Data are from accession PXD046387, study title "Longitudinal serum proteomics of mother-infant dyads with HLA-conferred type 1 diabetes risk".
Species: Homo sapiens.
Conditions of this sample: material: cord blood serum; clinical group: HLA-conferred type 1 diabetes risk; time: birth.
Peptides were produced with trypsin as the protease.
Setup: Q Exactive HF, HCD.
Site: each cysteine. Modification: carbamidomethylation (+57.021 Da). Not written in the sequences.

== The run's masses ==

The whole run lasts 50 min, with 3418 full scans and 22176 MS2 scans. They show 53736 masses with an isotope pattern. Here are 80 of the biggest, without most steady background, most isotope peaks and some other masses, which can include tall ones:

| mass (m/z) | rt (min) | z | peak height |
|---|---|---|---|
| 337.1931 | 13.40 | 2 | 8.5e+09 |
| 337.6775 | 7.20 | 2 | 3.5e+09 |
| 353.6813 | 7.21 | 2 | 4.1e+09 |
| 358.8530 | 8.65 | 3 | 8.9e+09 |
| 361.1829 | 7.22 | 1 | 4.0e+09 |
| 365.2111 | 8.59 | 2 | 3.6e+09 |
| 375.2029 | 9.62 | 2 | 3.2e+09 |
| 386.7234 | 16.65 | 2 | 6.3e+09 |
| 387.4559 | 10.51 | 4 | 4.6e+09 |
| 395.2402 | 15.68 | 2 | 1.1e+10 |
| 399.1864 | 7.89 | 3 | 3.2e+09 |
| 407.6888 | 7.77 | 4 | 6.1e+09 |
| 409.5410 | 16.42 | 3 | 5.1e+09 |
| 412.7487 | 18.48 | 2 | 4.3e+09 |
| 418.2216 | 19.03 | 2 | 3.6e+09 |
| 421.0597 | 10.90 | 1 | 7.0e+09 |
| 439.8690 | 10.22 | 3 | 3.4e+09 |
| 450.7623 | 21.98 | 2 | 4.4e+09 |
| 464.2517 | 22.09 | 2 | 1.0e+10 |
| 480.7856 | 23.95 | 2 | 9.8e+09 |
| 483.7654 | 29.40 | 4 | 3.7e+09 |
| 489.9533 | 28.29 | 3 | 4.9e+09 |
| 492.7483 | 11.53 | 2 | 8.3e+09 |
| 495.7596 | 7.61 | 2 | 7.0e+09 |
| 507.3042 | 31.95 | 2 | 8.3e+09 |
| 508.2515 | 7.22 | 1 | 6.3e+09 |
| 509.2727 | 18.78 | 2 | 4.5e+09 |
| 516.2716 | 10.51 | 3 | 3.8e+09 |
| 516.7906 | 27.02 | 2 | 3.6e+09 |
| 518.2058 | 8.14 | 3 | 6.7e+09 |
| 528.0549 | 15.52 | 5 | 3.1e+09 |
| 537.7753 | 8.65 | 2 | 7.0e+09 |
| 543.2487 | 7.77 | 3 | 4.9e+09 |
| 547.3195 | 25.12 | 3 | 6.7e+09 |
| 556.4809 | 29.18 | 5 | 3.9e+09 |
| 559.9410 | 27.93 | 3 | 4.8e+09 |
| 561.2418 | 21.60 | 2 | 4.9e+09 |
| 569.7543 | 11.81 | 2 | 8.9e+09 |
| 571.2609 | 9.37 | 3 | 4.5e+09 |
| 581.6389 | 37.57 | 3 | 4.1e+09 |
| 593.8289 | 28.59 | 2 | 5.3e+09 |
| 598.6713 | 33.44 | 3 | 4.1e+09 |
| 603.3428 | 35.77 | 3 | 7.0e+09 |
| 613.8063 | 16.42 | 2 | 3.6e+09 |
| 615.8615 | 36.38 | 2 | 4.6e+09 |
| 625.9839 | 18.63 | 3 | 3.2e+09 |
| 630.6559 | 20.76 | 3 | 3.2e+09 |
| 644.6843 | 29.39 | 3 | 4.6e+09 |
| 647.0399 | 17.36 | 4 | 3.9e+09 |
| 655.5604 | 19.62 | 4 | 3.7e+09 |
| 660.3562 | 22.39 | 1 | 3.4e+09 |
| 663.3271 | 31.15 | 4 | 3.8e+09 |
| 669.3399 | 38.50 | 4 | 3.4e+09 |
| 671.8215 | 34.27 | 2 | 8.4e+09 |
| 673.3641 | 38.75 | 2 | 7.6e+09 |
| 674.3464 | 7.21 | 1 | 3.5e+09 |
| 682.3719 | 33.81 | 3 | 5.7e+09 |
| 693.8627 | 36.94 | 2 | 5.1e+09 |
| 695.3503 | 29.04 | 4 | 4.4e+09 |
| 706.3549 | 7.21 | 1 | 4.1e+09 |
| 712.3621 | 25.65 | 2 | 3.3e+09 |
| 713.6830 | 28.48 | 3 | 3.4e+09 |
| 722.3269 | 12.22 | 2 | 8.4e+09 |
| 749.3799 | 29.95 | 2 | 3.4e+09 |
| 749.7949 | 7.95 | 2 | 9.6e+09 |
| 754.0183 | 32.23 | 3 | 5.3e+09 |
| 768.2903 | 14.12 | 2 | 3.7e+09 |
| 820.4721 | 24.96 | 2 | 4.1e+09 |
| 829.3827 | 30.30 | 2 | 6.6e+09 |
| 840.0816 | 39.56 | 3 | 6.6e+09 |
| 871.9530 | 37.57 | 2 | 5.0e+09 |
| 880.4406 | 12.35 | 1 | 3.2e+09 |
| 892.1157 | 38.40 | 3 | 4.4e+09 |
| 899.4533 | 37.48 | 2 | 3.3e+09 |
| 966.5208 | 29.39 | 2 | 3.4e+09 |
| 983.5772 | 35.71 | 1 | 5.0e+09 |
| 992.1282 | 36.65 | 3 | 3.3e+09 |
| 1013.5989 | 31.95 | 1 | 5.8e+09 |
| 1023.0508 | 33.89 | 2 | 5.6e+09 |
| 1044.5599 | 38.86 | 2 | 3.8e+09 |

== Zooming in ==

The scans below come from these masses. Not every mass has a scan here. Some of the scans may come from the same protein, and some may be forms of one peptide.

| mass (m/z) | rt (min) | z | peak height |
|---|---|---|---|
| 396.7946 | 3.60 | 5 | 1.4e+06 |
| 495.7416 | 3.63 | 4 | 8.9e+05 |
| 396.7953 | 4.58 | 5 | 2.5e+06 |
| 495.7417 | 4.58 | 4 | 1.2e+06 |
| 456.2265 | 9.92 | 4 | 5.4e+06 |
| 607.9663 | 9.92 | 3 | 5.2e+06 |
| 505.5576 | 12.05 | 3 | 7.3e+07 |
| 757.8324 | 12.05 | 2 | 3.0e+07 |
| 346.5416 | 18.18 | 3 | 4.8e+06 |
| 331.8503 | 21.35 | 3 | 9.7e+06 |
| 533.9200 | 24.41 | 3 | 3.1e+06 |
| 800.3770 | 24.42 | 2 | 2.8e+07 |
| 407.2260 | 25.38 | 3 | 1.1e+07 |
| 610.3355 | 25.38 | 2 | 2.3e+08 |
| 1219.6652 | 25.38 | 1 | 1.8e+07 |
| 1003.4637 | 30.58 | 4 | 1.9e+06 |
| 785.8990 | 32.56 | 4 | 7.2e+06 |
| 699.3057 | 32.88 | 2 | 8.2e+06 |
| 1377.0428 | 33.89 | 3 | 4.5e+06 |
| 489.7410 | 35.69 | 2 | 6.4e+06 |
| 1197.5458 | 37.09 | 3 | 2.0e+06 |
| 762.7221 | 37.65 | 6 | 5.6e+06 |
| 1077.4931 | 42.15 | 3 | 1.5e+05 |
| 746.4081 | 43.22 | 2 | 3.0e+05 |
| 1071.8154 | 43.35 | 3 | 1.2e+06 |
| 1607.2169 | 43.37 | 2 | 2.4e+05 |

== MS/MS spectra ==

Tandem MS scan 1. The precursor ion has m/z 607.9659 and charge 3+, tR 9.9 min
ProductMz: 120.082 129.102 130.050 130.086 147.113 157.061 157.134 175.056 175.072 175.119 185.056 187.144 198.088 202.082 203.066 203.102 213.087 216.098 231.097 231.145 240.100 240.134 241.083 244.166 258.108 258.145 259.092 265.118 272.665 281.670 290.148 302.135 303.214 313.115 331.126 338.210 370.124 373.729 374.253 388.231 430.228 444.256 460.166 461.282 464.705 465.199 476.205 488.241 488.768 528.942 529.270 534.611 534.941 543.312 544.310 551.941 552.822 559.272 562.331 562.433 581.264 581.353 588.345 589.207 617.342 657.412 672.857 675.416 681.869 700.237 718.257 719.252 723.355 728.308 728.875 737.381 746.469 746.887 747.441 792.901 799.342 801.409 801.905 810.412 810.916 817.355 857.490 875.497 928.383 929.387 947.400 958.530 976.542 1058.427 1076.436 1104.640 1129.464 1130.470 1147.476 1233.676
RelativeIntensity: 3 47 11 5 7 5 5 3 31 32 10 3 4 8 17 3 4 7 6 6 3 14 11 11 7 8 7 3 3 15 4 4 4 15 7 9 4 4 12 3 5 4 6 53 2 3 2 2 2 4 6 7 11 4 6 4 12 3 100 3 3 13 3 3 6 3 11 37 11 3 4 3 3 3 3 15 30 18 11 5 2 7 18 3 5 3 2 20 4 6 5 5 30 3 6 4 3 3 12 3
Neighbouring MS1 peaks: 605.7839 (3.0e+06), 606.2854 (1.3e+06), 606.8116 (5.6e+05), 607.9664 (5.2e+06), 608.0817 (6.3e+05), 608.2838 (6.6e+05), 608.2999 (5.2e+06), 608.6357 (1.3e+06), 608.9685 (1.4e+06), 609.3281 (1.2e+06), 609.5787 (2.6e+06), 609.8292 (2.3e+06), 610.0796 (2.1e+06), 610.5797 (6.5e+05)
Identified fragments:
175.119 y1
303.214 y2
374.253 y3
461.282 y4
231.145 y4 2+
562.331 y5
281.670 y5 2+
675.416 y6
338.210 y6 2+
373.729 y7 2+
875.497 y8
976.542 y9
488.768 y9 2+
1104.640 y10
552.822 y10 2+
1233.676 y11
617.342 y11 2+
681.869 y12 2+
810.412 y14 2+
203.066 b2
331.126 b3
460.166 b4
589.207 b5
718.257 b6
947.400 b8
1076.436 b9
1147.476 b10
444.256 y4-NH3
272.665 y5-H2O 2+
657.412 y6-H2O
857.490 y8-H2O
958.530 y9-H2O
672.857 y12-H2O 2+
737.381 y13-H2O 2+
801.409 y14-H2O 2+
801.905 y14-NH3 2+
185.056 b2-H2O
313.115 b3-H2O
700.237 b6-H2O
929.387 b8-H2O
465.199 b8-H2O 2+
1058.427 b9-H2O
1129.464 b10-H2O
175.072 a2
198.088 internal-SQ-H2O
203.102 internal-TE-CO
213.087 internal-TE-H2O
216.098 internal-SQ
231.097 internal-TE
240.100 internal-QE-H2O
240.134 internal-EK-H2O
241.083 internal-EE-H2O
258.108 internal-QE
258.145 internal-EK
259.092 internal-EE
302.135 internal-TEA
430.228 internal-KTEA
810.916 y14 2+ isotope
1130.470 b10-H2O isotope
Likeliest peptide: DSQEEEKTEALTSAKR
How sure: 0.99
Protein: Gelsolin (GSN, P06396)

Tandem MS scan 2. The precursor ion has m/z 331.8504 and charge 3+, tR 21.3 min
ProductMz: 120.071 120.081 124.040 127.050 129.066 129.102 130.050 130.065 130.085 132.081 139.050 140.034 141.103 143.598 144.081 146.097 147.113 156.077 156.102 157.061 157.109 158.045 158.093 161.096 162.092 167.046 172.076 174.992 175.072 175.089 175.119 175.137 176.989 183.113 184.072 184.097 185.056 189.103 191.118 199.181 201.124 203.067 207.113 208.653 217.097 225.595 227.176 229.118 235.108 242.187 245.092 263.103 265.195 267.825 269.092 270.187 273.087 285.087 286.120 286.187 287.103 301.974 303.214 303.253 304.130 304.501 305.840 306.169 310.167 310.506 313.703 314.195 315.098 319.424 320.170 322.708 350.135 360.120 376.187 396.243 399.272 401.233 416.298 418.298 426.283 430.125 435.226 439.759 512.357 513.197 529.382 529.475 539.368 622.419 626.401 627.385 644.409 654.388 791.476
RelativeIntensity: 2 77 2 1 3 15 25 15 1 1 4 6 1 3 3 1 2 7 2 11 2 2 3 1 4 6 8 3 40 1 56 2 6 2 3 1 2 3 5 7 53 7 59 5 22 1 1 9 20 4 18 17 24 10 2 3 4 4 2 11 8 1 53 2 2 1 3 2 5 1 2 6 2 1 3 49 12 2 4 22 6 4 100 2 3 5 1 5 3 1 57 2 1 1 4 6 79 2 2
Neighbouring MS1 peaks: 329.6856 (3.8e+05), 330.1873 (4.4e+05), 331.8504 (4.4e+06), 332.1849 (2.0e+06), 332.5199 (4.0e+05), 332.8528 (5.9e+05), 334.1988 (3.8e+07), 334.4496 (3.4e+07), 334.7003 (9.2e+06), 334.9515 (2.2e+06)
Identified fragments:
175.119 y1
303.214 y2
416.298 y3
208.653 y3 2+
529.382 y4
265.195 y4 2+
644.409 y5
322.708 y5 2+
791.476 y6
396.243 y6 2+
439.759 y7 2+
203.067 b2
350.135 b3
157.109 y1-H2O
158.093 y1-NH3
286.187 y2-NH3
143.598 y2-NH3 2+
399.272 y3-NH3
512.357 y4-NH3
626.401 y5-H2O
627.385 y5-NH3
313.703 y5-H2O 2+
314.195 y5-NH3 2+
185.056 b2-H2O
175.072 a2
199.181 internal-II-CO
201.124 internal-DI-CO
207.113 internal-SF-CO
217.097 internal-SF-H2O
227.176 internal-II
229.118 internal-DI
235.108 internal-SF
242.187 internal-IK
263.103 internal-FD
376.187 internal-FDI
120.081 F immonium
Likeliest peptide: DSFDIIKR
How sure: 0.99
Protein: Fibulin-1 (FBLN1, P23142)

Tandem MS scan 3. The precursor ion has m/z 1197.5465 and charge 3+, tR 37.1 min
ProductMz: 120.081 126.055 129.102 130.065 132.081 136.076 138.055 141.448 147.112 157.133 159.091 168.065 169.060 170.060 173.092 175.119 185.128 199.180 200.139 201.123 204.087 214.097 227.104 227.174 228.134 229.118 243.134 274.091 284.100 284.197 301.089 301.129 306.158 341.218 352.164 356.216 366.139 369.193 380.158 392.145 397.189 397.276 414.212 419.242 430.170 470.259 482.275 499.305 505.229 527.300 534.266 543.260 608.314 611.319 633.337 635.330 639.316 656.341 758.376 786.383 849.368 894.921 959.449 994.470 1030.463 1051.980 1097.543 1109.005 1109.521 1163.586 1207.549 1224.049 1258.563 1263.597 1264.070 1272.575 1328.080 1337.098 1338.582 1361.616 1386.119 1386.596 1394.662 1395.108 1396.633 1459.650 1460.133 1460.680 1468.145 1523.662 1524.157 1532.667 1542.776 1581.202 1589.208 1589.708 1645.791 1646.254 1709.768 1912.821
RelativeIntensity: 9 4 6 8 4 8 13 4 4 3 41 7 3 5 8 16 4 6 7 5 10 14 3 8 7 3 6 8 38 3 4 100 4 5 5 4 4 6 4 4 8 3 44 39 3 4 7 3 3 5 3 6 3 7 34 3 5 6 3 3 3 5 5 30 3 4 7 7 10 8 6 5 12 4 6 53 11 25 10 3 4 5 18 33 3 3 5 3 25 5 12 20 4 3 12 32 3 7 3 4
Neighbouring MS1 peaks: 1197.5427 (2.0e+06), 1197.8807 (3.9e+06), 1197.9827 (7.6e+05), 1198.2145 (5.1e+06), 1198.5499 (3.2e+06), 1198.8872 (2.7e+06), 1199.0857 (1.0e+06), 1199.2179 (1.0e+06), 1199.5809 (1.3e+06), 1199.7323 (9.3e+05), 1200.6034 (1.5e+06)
Identified fragments:
175.119 y1
306.158 y2
419.242 y3
534.266 y4
633.337 y5
894.921 y14 2+
994.470 y16 2+
1051.980 y17 2+
1109.005 y18 2+
1224.049 y20 2+
1272.575 y21 2+
1337.098 y22 2+
1468.145 y24 2+
1532.667 y25 2+
1589.208 y26 2+
301.129 b2
414.212 b3
527.300 b4
656.341 b5
1264.070 y21-NH3 2+
1328.080 y22-H2O 2+
1523.662 y25-H2O 2+
1524.157 y25-NH3 2+
284.100 b2-NH3
397.189 b3-NH3
639.316 b5-NH3
786.383 b6-NH3
499.305 a4
199.180 internal-IL-CO
200.139 internal-NI-CO
201.123 internal-DI-CO
227.104 internal-EP
227.174 internal-IL
228.134 internal-NI
229.118 internal-DI
243.134 internal-LE
341.218 internal-NIL
356.216 internal-ILE
392.145 internal-EFD
470.259 internal-NILE
505.229 internal-LEFD
120.081 F immonium
136.076 Y immonium
159.091 W immonium
1589.708 y26 2+ isotope
Likeliest peptide: WNILEFDEPTENDAQCLTRPYYSDVDIMR
How sure: 0.99
Protein: Coagulation factor V (F5, P12259)

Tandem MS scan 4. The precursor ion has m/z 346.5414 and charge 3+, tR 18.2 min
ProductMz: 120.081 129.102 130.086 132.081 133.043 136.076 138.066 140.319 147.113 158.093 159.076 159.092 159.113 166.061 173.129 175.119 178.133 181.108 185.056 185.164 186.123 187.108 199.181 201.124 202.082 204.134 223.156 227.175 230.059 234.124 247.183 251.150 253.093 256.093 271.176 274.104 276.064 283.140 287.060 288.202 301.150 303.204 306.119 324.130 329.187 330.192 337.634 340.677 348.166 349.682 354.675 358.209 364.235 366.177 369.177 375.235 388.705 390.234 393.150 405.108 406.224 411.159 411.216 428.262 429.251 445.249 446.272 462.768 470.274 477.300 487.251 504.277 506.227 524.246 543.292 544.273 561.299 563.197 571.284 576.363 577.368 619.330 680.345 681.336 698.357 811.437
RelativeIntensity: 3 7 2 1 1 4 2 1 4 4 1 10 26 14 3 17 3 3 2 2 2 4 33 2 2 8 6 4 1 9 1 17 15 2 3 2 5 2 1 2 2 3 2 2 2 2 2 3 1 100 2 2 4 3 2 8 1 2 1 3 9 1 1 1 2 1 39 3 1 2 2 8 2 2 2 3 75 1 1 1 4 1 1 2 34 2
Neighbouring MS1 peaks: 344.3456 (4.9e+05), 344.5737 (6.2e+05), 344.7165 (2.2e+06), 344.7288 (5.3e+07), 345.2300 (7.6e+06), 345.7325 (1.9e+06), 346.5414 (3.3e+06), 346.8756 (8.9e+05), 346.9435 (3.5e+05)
Identified fragments:
175.119 y1
288.202 y2
504.277 y4
561.299 y5
698.357 y6
349.682 y6 2+
811.437 y7
406.224 y7 2+
462.768 y8 2+
227.175 b2
158.093 y1-NH3
271.176 y2-NH3
487.251 y4-NH3
543.292 y5-H2O
544.273 y5-NH3
680.345 y6-H2O
681.336 y6-NH3
340.677 y6-H2O 2+
199.181 a2
223.156 internal-LH-CO
251.150 internal-LH
256.093 internal-GSE-H2O
274.104 internal-GSE
364.235 internal-LLH
411.159 internal-HGSE
Likeliest peptide: LLLHGSEIR
How sure: 0.45
Other possibilities: LLLGHSEIR, 0.25

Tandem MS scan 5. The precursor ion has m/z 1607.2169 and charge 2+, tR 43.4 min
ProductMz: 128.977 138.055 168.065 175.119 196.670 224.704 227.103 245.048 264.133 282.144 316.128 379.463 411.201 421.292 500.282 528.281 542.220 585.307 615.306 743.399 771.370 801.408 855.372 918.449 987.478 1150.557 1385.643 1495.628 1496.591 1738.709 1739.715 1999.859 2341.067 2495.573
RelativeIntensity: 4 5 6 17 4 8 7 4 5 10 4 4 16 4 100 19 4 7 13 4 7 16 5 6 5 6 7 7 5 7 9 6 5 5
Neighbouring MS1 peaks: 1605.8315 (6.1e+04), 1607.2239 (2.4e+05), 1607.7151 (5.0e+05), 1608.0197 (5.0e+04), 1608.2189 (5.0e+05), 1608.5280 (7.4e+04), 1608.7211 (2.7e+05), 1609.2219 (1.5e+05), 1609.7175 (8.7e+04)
Identified fragments:
175.119 y1
500.282 y4
615.306 y5
801.408 y7
987.478 y8
1150.557 y9
1495.628 y12
1738.709 y14
2341.067 y19
316.128 b3
542.220 b5
855.372 b8-H2O
227.103 internal-EP
264.133 internal-PPS-H2O
282.144 internal-PPS
528.281 internal-PPSFV
1739.715 y14 isotope
Likeliest peptide: (-17.03)-QGFEPPSFVGWFLGWDDDYWSVDPLDR
How sure: 0.90
Protein: Gelsolin (GSN, P06396)

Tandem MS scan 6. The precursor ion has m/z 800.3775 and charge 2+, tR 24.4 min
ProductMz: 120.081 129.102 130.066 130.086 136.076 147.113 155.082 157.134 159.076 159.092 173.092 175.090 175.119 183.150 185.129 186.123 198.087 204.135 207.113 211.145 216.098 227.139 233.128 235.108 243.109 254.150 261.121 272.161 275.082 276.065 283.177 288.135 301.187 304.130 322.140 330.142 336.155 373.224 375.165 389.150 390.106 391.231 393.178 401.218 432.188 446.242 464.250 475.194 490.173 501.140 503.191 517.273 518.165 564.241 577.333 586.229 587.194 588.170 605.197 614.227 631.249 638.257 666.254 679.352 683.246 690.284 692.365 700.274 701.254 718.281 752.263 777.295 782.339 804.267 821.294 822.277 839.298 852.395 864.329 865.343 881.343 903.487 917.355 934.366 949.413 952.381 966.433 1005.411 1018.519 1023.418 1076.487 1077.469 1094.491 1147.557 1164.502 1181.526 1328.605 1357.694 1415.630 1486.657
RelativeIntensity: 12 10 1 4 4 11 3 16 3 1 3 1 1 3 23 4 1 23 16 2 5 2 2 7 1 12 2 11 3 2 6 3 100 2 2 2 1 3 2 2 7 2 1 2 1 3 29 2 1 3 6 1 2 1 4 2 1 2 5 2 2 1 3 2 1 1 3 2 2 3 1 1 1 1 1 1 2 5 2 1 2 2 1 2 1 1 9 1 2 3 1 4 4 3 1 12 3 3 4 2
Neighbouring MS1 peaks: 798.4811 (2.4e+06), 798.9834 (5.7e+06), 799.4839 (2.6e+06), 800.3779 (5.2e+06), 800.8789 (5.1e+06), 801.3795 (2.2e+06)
Identified fragments:
147.113 y1
204.135 y2
301.187 y3
464.250 y4
577.333 y5
692.365 y6
852.395 y7
966.433 y8
1094.491 y9
1181.526 y10
1328.605 y11
1415.630 y12
1486.657 y13
185.129 b2
272.161 b3
1023.418 b9
129.102 y1-H2O
130.086 y1-NH3
186.123 y2-H2O
283.177 y3-H2O
446.242 y4-H2O
949.413 y8-NH3
1076.487 y9-H2O
1077.469 y9-NH3
1164.502 y10-NH3
254.150 b3-H2O
401.218 b4-H2O
1005.411 b9-H2O
157.134 a2
155.082 internal-PG
159.076 internal-AS
198.087 internal-SQ-H2O
207.113 internal-SF-CO
216.098 internal-SQ
233.128 internal-YP-CO
235.108 internal-SF
243.109 internal-QN
261.121 internal-YP
275.082 internal-NC
276.065 internal-CD
304.130 internal-SFS-H2O
322.140 internal-SFS
330.142 internal-SQN
389.150 internal-CDI
390.106 internal-NCD
393.178 internal-ASFS
490.173 internal-SQNC
503.191 internal-NCDI
518.165 internal-QNCD
120.081 F immonium
136.076 Y immonium
Likeliest peptide: IASFSQNCDIYPGK
How sure: 0.99
Protein: Kininogen-1 (KNG1, P01042)

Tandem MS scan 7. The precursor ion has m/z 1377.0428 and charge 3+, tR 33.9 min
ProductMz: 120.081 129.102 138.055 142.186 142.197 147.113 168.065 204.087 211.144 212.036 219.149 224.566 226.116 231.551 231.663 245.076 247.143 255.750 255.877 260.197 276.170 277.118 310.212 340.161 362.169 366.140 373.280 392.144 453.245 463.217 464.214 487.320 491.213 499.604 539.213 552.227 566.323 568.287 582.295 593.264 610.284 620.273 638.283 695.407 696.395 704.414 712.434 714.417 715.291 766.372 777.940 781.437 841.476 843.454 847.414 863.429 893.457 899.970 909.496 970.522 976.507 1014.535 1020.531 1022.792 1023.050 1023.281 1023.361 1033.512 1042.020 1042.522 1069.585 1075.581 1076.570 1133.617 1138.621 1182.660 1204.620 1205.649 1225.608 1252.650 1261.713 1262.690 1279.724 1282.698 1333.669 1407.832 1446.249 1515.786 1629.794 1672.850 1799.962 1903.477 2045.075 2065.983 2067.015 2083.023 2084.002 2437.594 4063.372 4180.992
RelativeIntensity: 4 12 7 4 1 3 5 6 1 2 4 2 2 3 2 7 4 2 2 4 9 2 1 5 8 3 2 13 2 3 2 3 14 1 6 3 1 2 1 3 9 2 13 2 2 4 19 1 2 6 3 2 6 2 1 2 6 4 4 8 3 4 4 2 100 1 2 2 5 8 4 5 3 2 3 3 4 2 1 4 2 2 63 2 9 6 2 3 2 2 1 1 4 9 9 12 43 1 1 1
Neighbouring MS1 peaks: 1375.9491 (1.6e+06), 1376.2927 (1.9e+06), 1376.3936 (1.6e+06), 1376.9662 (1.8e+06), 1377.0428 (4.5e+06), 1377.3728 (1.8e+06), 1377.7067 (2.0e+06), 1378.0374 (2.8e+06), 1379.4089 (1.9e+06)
Identified fragments: none
Likeliest peptide: not identified

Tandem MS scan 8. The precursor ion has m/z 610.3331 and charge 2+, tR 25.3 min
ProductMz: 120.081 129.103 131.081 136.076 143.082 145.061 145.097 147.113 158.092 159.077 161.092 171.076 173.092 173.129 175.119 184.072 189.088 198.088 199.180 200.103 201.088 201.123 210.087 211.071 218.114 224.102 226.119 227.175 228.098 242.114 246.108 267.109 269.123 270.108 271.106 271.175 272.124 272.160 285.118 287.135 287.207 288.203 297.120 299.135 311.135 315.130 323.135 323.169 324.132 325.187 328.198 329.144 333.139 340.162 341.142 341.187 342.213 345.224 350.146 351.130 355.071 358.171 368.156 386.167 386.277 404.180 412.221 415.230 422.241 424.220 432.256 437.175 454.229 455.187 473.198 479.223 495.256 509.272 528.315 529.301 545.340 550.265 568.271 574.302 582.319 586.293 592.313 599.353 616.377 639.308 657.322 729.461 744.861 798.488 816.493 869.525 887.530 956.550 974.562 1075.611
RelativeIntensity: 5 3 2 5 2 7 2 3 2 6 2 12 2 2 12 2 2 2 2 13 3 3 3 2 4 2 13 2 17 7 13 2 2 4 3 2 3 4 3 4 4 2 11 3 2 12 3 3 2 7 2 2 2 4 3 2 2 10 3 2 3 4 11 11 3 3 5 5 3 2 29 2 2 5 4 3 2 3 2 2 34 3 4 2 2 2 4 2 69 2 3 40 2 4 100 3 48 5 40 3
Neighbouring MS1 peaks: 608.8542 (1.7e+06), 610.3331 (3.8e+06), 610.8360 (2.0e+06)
Identified fragments:
175.119 y1
288.203 y2
345.224 y3
432.256 y4
545.340 y5
616.377 y6
729.461 y7
816.493 y8
887.530 y9
974.562 y10
1075.611 y11
145.061 b2
246.108 b3
333.139 b4
404.180 b5
158.092 y1-NH3
271.175 y2-NH3
328.198 y3-NH3
415.230 y4-NH3
528.315 y5-NH3
599.353 y6-NH3
798.488 y8-H2O
869.525 y9-H2O
956.550 y10-H2O
529.301 y11-H2O 2+
228.098 b3-H2O
315.130 b4-H2O
386.167 b5-H2O
473.198 b6-H2O
657.322 b8-H2O
218.114 a3
131.081 internal-GT-CO
159.077 internal-GT
161.092 internal-TS-CO
171.076 internal-TS-H2O
173.129 internal-SL-CO
189.088 internal-TS
201.123 internal-SL
272.160 internal-ASL
Likeliest peptide: SGTSASLAISGLR
How sure: 0.99
Protein: Immunoglobulin lambda variable 1-47 (IGLV1-47, P01700)

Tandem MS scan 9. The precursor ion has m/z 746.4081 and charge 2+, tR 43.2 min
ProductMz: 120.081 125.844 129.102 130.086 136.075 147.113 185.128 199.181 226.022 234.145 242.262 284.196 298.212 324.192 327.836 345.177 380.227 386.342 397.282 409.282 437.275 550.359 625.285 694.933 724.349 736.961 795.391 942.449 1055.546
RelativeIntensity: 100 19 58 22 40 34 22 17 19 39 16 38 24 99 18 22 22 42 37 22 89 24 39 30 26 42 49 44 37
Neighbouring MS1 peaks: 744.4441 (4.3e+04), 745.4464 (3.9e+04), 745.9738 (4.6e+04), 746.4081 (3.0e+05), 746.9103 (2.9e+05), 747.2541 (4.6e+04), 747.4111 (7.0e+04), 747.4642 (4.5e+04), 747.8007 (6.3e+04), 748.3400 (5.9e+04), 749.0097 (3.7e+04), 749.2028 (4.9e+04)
Identified fragments:
147.113 y1
234.145 y2
625.285 y5
724.349 y6
795.391 y7
942.449 y8
1055.546 y9
324.192 b3
437.275 b4
550.359 b5
129.102 y1-H2O
130.086 y1-NH3
345.177 y3-H2O
409.282 a4
120.081 F immonium
Likeliest peptide: (-17.03)-QIVLLFAVFDESK
How sure: 0.99
Protein: Coagulation factor V (F5, P12259)

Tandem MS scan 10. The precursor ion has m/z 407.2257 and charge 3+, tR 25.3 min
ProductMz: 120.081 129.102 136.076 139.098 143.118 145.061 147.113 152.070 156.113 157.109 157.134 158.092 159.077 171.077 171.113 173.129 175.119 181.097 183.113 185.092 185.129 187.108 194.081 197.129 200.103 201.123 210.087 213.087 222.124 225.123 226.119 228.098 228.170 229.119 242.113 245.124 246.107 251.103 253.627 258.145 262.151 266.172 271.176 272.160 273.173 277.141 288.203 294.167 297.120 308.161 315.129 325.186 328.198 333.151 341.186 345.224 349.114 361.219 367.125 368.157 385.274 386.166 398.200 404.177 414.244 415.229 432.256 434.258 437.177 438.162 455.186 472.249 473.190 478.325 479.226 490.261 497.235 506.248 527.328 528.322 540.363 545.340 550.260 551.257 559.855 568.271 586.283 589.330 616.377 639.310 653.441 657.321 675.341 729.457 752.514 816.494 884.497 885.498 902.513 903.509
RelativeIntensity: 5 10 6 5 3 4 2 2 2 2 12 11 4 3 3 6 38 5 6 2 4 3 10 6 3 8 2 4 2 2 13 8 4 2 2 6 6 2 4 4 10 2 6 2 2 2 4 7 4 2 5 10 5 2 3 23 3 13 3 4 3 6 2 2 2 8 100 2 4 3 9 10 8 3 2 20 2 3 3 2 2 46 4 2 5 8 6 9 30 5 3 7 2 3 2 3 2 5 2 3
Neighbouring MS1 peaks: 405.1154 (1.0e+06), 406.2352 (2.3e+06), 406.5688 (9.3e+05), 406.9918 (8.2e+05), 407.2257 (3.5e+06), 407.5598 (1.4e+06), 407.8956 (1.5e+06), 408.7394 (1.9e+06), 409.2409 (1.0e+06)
The same neutral mass as scan 8, at another charge and at about the same time. Shared peaks include that scan's y1, y2, y3, y4, y5, y6, y7 and y8.
Identified fragments:
175.119 y1
288.203 y2
345.224 y3
432.256 y4
545.340 y5
273.173 y5 2+
616.377 y6
729.457 y7
816.494 y8
145.061 b2
246.107 b3
404.177 b5
157.109 y1-H2O
158.092 y1-NH3
271.176 y2-NH3
328.198 y3-NH3
414.244 y4-H2O
415.229 y4-NH3
527.328 y5-H2O
228.098 b3-H2O
315.129 b4-H2O
386.166 b5-H2O
586.283 b7-H2O
657.321 b8-H2O
143.118 internal-GL-CO
157.134 internal-LA-CO
159.077 internal-GT
171.113 internal-GL
173.129 internal-SL-CO
183.113 internal-SL-H2O
185.129 internal-LA
201.123 internal-SL
258.145 internal-ISG
272.160 internal-ASL
Likeliest peptide: SGTSASLAISGLR
How sure: 0.99
Protein: Immunoglobulin lambda variable 1-47 (IGLV1-47, P01700)

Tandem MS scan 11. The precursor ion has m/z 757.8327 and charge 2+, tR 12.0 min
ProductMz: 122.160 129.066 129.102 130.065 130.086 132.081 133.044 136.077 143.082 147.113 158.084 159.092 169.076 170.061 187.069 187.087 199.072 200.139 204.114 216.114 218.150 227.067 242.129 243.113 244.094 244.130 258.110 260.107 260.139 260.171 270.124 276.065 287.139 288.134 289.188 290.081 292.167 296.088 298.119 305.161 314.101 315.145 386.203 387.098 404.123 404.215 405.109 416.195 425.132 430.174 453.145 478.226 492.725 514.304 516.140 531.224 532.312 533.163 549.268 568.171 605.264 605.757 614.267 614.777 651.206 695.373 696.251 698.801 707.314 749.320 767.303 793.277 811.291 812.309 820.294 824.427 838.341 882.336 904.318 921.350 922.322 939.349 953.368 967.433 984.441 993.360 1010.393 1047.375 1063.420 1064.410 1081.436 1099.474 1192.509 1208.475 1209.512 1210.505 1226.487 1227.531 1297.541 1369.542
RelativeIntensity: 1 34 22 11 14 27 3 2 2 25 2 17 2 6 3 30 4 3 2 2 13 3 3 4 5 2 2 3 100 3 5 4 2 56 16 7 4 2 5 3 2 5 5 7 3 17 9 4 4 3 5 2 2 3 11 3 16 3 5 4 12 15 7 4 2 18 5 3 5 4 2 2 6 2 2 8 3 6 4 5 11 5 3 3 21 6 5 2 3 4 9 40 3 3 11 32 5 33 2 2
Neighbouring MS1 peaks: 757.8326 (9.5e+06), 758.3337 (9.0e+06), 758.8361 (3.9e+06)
Identified fragments:
147.113 y1
218.150 y2
289.188 y3
404.215 y4
532.312 y5
695.373 y6
824.427 y7
984.441 y8
492.725 y8 2+
1099.474 y9
1227.531 y10
614.267 y10 2+
707.314 y11 2+
288.134 b2
416.195 b3
531.224 b4
820.294 b6
1226.487 b9
1297.541 b10
129.102 y1-H2O
130.086 y1-NH3
200.139 y2-H2O
386.203 y4-H2O
514.304 y5-H2O
967.433 y8-NH3
1209.512 y10-H2O
1210.505 y10-NH3
605.264 y10-H2O 2+
605.757 y10-NH3 2+
698.801 y11-NH3 2+
270.124 b2-H2O
1208.475 b9-H2O
260.139 a2
749.320 precursor-NH3 2+
143.082 internal-AA
244.094 internal-QD
244.130 internal-KD
258.110 internal-DAA
276.065 internal-DC
290.081 internal-CE
292.167 internal-YK
315.145 internal-WQ
387.098 internal-DCE-H2O
404.123 internal-QDC
405.109 internal-DCE
430.174 internal-WQD
453.145 internal-CEY
533.163 internal-QDCE
568.171 internal-DCEY
133.044 C(cam) immonium
136.077 Y immonium
159.092 W immonium
Likeliest peptide: TWQDCEYKDAAK
How sure: 0.99
Protein: Kininogen-1 (KNG1, P01042)

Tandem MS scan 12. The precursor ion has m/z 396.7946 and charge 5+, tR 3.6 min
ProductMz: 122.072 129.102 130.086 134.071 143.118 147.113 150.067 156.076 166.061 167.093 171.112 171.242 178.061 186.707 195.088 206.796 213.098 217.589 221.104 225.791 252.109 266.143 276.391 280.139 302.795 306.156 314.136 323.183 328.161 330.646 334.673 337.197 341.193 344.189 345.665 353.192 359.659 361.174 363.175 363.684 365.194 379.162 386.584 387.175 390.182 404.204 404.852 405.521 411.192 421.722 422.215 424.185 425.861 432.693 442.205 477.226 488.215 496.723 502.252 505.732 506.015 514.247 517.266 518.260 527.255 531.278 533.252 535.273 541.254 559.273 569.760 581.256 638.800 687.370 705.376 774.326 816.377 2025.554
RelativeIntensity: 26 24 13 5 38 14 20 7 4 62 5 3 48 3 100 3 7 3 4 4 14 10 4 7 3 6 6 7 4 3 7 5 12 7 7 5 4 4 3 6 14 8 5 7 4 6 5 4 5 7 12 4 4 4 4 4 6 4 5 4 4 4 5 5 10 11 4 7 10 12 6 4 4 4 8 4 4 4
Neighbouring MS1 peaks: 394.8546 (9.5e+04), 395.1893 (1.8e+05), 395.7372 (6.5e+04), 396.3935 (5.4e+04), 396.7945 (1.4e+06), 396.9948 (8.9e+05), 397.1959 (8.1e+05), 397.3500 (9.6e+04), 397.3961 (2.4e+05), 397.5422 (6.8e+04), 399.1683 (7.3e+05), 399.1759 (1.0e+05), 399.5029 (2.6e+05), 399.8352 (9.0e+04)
Identified fragments:
147.113 y1
341.193 y3
535.273 y5
705.376 y7
353.192 y7 2+
421.722 y8 2+
195.088 b2
252.109 b3
365.194 b4
422.215 b5
559.273 b6
280.139 b6 2+
505.732 b10 2+
569.760 b11 2+
425.861 b12 3+
129.102 y1-H2O
130.086 y1-NH3
323.183 y3-H2O
404.204 b5-H2O
432.693 b9-H2O 2+
496.723 b10-H2O 2+
167.093 a2
337.197 a4
531.278 a6
143.118 internal-GL-CO
171.112 internal-GL
Likeliest peptide: GHGLGHGHEQQHGLGHGHK
How sure: 0.99
Protein: Kininogen-1 (KNG1, P01042)

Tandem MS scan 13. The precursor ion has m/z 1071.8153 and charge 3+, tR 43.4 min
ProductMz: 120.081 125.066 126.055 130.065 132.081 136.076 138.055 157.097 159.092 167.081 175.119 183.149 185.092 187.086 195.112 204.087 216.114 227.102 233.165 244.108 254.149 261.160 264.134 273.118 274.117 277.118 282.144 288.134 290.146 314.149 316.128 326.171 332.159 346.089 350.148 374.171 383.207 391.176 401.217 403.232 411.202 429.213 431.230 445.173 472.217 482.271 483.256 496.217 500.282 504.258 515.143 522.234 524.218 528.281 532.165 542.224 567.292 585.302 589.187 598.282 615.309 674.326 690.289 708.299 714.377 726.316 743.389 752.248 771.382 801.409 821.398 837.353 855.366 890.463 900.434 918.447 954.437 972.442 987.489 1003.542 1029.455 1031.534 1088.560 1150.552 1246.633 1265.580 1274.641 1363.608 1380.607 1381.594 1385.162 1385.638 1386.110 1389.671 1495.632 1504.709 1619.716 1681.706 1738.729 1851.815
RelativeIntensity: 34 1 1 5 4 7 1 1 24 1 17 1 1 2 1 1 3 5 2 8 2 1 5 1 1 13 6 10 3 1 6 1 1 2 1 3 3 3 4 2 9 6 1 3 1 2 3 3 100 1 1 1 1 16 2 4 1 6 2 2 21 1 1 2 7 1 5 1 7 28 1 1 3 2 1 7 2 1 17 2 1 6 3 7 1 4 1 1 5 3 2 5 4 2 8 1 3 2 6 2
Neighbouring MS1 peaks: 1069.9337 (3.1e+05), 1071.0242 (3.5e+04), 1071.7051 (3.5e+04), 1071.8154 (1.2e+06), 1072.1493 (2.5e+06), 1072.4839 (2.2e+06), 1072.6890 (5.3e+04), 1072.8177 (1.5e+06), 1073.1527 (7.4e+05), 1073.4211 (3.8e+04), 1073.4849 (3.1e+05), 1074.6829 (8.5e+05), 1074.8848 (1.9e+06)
Same neutral mass as scan 5, at another charge and at about the same time. Recurring here: scan 5's y1, y4, y5, y7, y8, y9, y12 and y14.
Identified fragments:
175.119 y1
290.146 y2
403.232 y3
500.282 y4
615.309 y5
714.377 y6
801.409 y7
987.489 y8
1150.552 y9
1265.580 y10
1380.607 y11
1495.632 y12
1681.706 y13
1738.729 y14
1851.815 y15
316.128 b3
445.173 b4
542.224 b5
726.316 b7
972.442 b9
273.118 y2-NH3
482.271 y4-H2O
483.256 y4-NH3
598.282 y5-NH3
524.218 b5-H2O
708.299 b7-H2O
855.366 b8-H2O
954.437 b9-H2O
288.134 a3
157.097 internal-VG
167.081 internal-PS-H2O
185.092 internal-PS
195.112 internal-PP
216.114 internal-GW-CO
227.102 internal-EP
233.165 internal-FL-CO
244.108 internal-GW
261.160 internal-FL
264.134 internal-PPS-H2O
274.117 internal-WS
277.118 internal-FE
282.144 internal-PPS
314.149 internal-PSF-H2O
326.171 internal-DPL
332.159 internal-PSF
346.089 internal-DDD
350.148 internal-YW
374.171 internal-FEP
391.176 internal-GWF
429.213 internal-PPSF
431.230 internal-PSFV
472.217 internal-LGWD
504.258 internal-GWFL
528.281 internal-PPSFV
532.165 internal-WDDD
585.302 internal-PPSFVG
674.326 internal-PSFVGW
120.081 F immonium
136.076 Y immonium
159.092 W immonium
Likeliest peptide: (-17.03)-QGFEPPSFVGWFLGWDDDYWSVDPLDR
How sure: 0.99
Protein: Gelsolin (GSN, P06396)

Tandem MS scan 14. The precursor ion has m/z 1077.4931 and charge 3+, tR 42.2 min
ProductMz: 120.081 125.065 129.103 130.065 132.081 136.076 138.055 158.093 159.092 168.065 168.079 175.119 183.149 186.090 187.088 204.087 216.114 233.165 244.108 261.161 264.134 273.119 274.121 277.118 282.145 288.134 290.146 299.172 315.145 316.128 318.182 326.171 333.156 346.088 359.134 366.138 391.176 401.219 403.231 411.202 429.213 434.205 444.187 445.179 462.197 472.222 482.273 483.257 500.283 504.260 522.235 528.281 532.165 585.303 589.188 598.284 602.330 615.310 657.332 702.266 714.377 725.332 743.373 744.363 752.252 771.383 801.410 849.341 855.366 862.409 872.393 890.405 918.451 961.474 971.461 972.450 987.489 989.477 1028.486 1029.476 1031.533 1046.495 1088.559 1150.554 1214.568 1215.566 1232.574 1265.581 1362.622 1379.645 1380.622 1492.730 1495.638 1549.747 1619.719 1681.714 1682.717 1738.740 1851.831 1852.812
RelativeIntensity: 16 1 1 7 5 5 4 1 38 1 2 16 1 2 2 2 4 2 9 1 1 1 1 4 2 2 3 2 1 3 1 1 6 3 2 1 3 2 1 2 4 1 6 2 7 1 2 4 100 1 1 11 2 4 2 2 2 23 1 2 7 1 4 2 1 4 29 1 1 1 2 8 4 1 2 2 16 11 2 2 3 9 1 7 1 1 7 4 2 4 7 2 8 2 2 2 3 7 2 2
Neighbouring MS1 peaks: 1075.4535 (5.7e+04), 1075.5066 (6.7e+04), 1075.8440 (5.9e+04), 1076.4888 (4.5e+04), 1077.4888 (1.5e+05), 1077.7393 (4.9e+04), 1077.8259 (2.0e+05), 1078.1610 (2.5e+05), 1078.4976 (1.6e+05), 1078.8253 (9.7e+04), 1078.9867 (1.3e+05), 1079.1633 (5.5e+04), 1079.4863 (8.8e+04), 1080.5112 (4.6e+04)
Relative to scan 13, this peptide measures about 17.03 Da heavier. Recurring here: scan 13's y7, y8, y9, y10, y12, y13, y14 and y15. Shifted by that mass: that scan's b3 to 333.156, b4 to 462.197, b9 to 989.477.
Identified fragments:
175.119 y1
290.146 y2
403.231 y3
500.283 y4
615.310 y5
714.377 y6
801.410 y7
987.489 y8
1150.554 y9
1265.581 y10
1495.638 y12
1681.714 y13
1738.740 y14
1851.831 y15
186.090 b2
333.156 b3
462.197 b4
890.405 b8
989.477 b9
1046.495 b10
1232.574 b11
1379.645 b12
1492.730 b13
1549.747 b14
273.119 y2-NH3
482.273 y4-H2O
483.257 y4-NH3
598.284 y5-NH3
168.079 b2-H2O
315.145 b3-H2O
316.128 b3-NH3
444.187 b4-H2O
725.332 b7-H2O
872.393 b8-H2O
971.461 b9-H2O
972.450 b9-NH3
1028.486 b10-H2O
1029.476 b10-NH3
1214.568 b11-H2O
1362.622 b12-NH3
158.093 a2
434.205 a4
862.409 a8
961.474 a9
216.114 internal-GW-CO
233.165 internal-FL-CO
244.108 internal-GW
261.161 internal-FL
264.134 internal-PPS-H2O
274.121 internal-WS
277.118 internal-FE
282.145 internal-PPS
318.182 internal-FLG
326.171 internal-DPL
346.088 internal-DDD
359.134 internal-GWD
391.176 internal-GWF
429.213 internal-PPSF
472.222 internal-LGWD
504.260 internal-GWFL
528.281 internal-PPSFV
532.165 internal-WDDD
585.303 internal-PPSFVG
120.081 F immonium
136.076 Y immonium
159.092 W immonium
1215.566 b11-H2O isotope
1682.717 y13 isotope
Likeliest peptide: QGFEPPSFVGWFLGWDDDYWSVDPLDR
How sure: 0.99
Protein: Gelsolin (GSN, P06396)

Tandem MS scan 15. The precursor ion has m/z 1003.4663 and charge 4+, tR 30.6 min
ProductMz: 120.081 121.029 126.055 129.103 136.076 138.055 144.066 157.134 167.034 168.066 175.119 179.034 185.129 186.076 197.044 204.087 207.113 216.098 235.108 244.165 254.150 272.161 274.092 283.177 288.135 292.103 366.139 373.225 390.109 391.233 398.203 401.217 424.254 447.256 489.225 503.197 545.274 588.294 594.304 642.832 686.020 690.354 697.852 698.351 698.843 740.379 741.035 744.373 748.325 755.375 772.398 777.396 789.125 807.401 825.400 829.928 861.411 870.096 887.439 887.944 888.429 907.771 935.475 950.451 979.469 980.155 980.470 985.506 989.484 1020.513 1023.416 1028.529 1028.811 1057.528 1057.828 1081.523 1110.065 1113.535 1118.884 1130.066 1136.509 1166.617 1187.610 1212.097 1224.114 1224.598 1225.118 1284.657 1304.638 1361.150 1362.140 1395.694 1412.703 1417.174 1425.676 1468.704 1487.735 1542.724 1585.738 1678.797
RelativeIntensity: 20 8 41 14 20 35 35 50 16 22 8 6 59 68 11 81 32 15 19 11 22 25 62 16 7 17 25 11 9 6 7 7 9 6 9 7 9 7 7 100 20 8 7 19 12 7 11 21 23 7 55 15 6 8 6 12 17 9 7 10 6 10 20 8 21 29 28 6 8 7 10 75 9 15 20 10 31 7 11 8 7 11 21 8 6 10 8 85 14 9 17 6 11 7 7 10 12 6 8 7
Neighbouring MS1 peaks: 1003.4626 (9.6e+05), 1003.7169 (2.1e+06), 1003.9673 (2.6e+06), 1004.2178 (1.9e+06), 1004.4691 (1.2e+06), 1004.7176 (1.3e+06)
Identified fragments:
175.119 y1
489.225 y4
588.294 y5
748.325 y6
861.411 y7
1187.610 y10
594.304 y10 2+
1284.657 y11
642.832 y11 2+
1412.703 y12
829.928 y14 2+
887.439 y15 2+
1028.529 y18 2+
686.020 y18 3+
1110.065 y19 2+
740.379 y19 3+
1166.617 y20 2+
1224.114 y21 2+
1361.150 y23 2+
907.771 y23 3+
950.451 y24 3+
1468.704 y25 2+
979.469 y25 3+
1585.738 y27 2+
185.129 b2
272.161 b3
1023.416 b9
1136.509 b10
1395.694 y12-NH3
697.852 y12-H2O 2+
698.351 y12-NH3 2+
254.150 b3-H2O
401.217 b4-H2O
157.134 a2
244.165 a3
138.055 HexNAc fragment oxonium
144.066 HexNAc fragment oxonium
168.066 HexNAc-2H2O oxonium
186.076 HexNAc-H2O oxonium
204.087 HexNAc oxonium
274.092 NeuAc-H2O oxonium
292.103 NeuAc oxonium
366.139 HexHexNAc oxonium
1118.884 Y0 3+
207.113 internal-SF-CO
216.098 internal-SQ
235.108 internal-SF
283.177 internal-PGK
390.109 internal-NCD
398.203 internal-PGKD
424.254 internal-PPTK
545.274 internal-PGKDF
120.081 F immonium
136.076 Y immonium
887.944 y15 2+ isotope
Likeliest peptide: IASFSQNCDIYPGKDFVQPPTKICVGCPR with O-linked sugar of composition HexNAc1Hex1NeuAc1 (+656.228 Da); the site is not settled
How sure: 0.90
Protein: Kininogen-1 (KNG1, P01042)

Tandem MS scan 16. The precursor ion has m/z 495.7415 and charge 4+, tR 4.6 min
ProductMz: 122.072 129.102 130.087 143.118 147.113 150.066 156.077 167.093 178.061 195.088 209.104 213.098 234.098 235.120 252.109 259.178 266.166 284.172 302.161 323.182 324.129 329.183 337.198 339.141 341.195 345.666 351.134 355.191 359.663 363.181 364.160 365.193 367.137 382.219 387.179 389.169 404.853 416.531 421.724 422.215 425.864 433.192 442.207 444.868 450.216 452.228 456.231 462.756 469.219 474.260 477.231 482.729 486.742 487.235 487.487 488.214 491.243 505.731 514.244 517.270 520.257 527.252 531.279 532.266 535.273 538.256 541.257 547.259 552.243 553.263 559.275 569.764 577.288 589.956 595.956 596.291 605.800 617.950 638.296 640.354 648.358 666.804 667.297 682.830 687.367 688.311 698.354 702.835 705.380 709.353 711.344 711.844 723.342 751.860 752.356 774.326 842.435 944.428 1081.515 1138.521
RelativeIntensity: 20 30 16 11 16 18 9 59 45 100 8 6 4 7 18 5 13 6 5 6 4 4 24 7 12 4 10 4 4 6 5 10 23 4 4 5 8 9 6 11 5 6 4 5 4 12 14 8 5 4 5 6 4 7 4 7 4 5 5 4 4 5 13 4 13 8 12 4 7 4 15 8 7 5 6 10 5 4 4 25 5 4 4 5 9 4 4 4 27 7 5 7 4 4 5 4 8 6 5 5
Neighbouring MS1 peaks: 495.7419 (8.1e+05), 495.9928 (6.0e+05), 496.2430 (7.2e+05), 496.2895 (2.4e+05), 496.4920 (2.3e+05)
The same neutral mass as scan 12, in a different charge state. Recurring here: that scan's b10 2+, b11 2+, b12 3+, y1, y3, y5, y7 and y8 2+.
Identified fragments:
147.113 y1
284.172 y2
341.195 y3
535.273 y5
648.358 y6
705.380 y7
842.435 y8
421.724 y8 2+
682.830 y12 2+
711.344 y13 2+
520.257 y14 3+
595.956 y17 3+
195.088 b2
252.109 b3
365.193 b4
422.215 b5
559.275 b6
505.731 b10 2+
1138.521 b11
569.764 b11 2+
638.296 b12 2+
425.864 b12 3+
666.804 b13 2+
444.868 b13 3+
723.342 b14 2+
751.860 b15 2+
547.259 b16 3+
129.102 y1-H2O
130.087 y1-NH3
323.182 y3-H2O
1081.515 y10-NH3
702.835 y13-NH3 2+
234.098 b3-H2O
541.257 b6-H2O
167.093 a2
337.198 a4
531.279 a6
491.243 precursor-H2O 4+
324.129 internal-GHE
389.169 internal-GHGH
596.291 y17 3+ isotope
711.844 y13 2+ isotope
752.356 b15 2+ isotope
Likeliest peptide: GHGLGHGHEQQHGLGHGHK
How sure: 0.99
Protein: Kininogen-1 (KNG1, P01042)

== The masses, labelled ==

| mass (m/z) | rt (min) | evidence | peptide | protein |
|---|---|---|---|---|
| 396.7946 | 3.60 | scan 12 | GHGLGHGHEQQHGLGHGHK | KNG1 |
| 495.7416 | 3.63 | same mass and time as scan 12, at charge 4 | GHGLGHGHEQQHGLGHGHK | KNG1 |
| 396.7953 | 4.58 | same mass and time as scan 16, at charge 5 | GHGLGHGHEQQHGLGHGHK | KNG1 |
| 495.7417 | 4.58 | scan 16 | GHGLGHGHEQQHGLGHGHK | KNG1 |
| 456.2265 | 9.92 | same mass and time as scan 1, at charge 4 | DSQEEEKTEALTSAKR | GSN |
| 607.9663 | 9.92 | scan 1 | DSQEEEKTEALTSAKR | GSN |
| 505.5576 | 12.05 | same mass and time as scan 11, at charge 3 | TWQDCEYKDAAK | KNG1 |
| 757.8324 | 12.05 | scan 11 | TWQDCEYKDAAK | KNG1 |
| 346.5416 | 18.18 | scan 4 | LLLHGSEIR (only a guess) | - |
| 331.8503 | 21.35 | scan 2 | DSFDIIKR | FBLN1 |
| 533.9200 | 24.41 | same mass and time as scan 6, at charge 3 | IASFSQNCDIYPGK | KNG1 |
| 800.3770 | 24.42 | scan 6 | IASFSQNCDIYPGK | KNG1 |
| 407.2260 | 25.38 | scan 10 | SGTSASLAISGLR | IGLV1-47 |
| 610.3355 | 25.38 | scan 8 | SGTSASLAISGLR | IGLV1-47 |
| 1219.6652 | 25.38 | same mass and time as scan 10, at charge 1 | SGTSASLAISGLR | IGLV1-47 |
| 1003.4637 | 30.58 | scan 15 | IASFSQNCDIYPGKDFVQPPTKICVGCPR with O-linked sugar of composition HexNAc1Hex1NeuAc1 (+656.228 Da) (unlocalised) | KNG1 |
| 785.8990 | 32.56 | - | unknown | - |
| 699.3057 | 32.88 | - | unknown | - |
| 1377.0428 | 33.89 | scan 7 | unknown | - |
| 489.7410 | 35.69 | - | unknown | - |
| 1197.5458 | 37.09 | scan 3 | WNILEFDEPTENDAQCLTRPYYSDVDIMR | F5 |
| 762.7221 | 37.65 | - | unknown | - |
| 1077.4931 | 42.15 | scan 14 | QGFEPPSFVGWFLGWDDDYWSVDPLDR | GSN |
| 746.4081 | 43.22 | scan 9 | (-17.03)-QIVLLFAVFDESK | F5 |
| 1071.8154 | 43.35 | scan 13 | (-17.03)-QGFEPPSFVGWFLGWDDDYWSVDPLDR | GSN |
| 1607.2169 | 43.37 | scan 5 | (-17.03)-QGFEPPSFVGWFLGWDDDYWSVDPLDR | GSN |

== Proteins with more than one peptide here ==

- Scans 1, 5, 13 and 14: 2 peptides of Gelsolin (GSN, P06396). These scans cover residues 714-729 and 749-775 of its 782 residues.
- Scans 3 and 9: 2 peptides of Coagulation factor V (F5, P12259). These scans cover residues 210-222 and 485-513 of its 2224 residues.
- Scans 6, 11, 12, 15 and 16: 4 peptides of Kininogen-1 (KNG1, P01042). These scans cover residues 90-101, 241-269 and 458-476 of its 644 residues.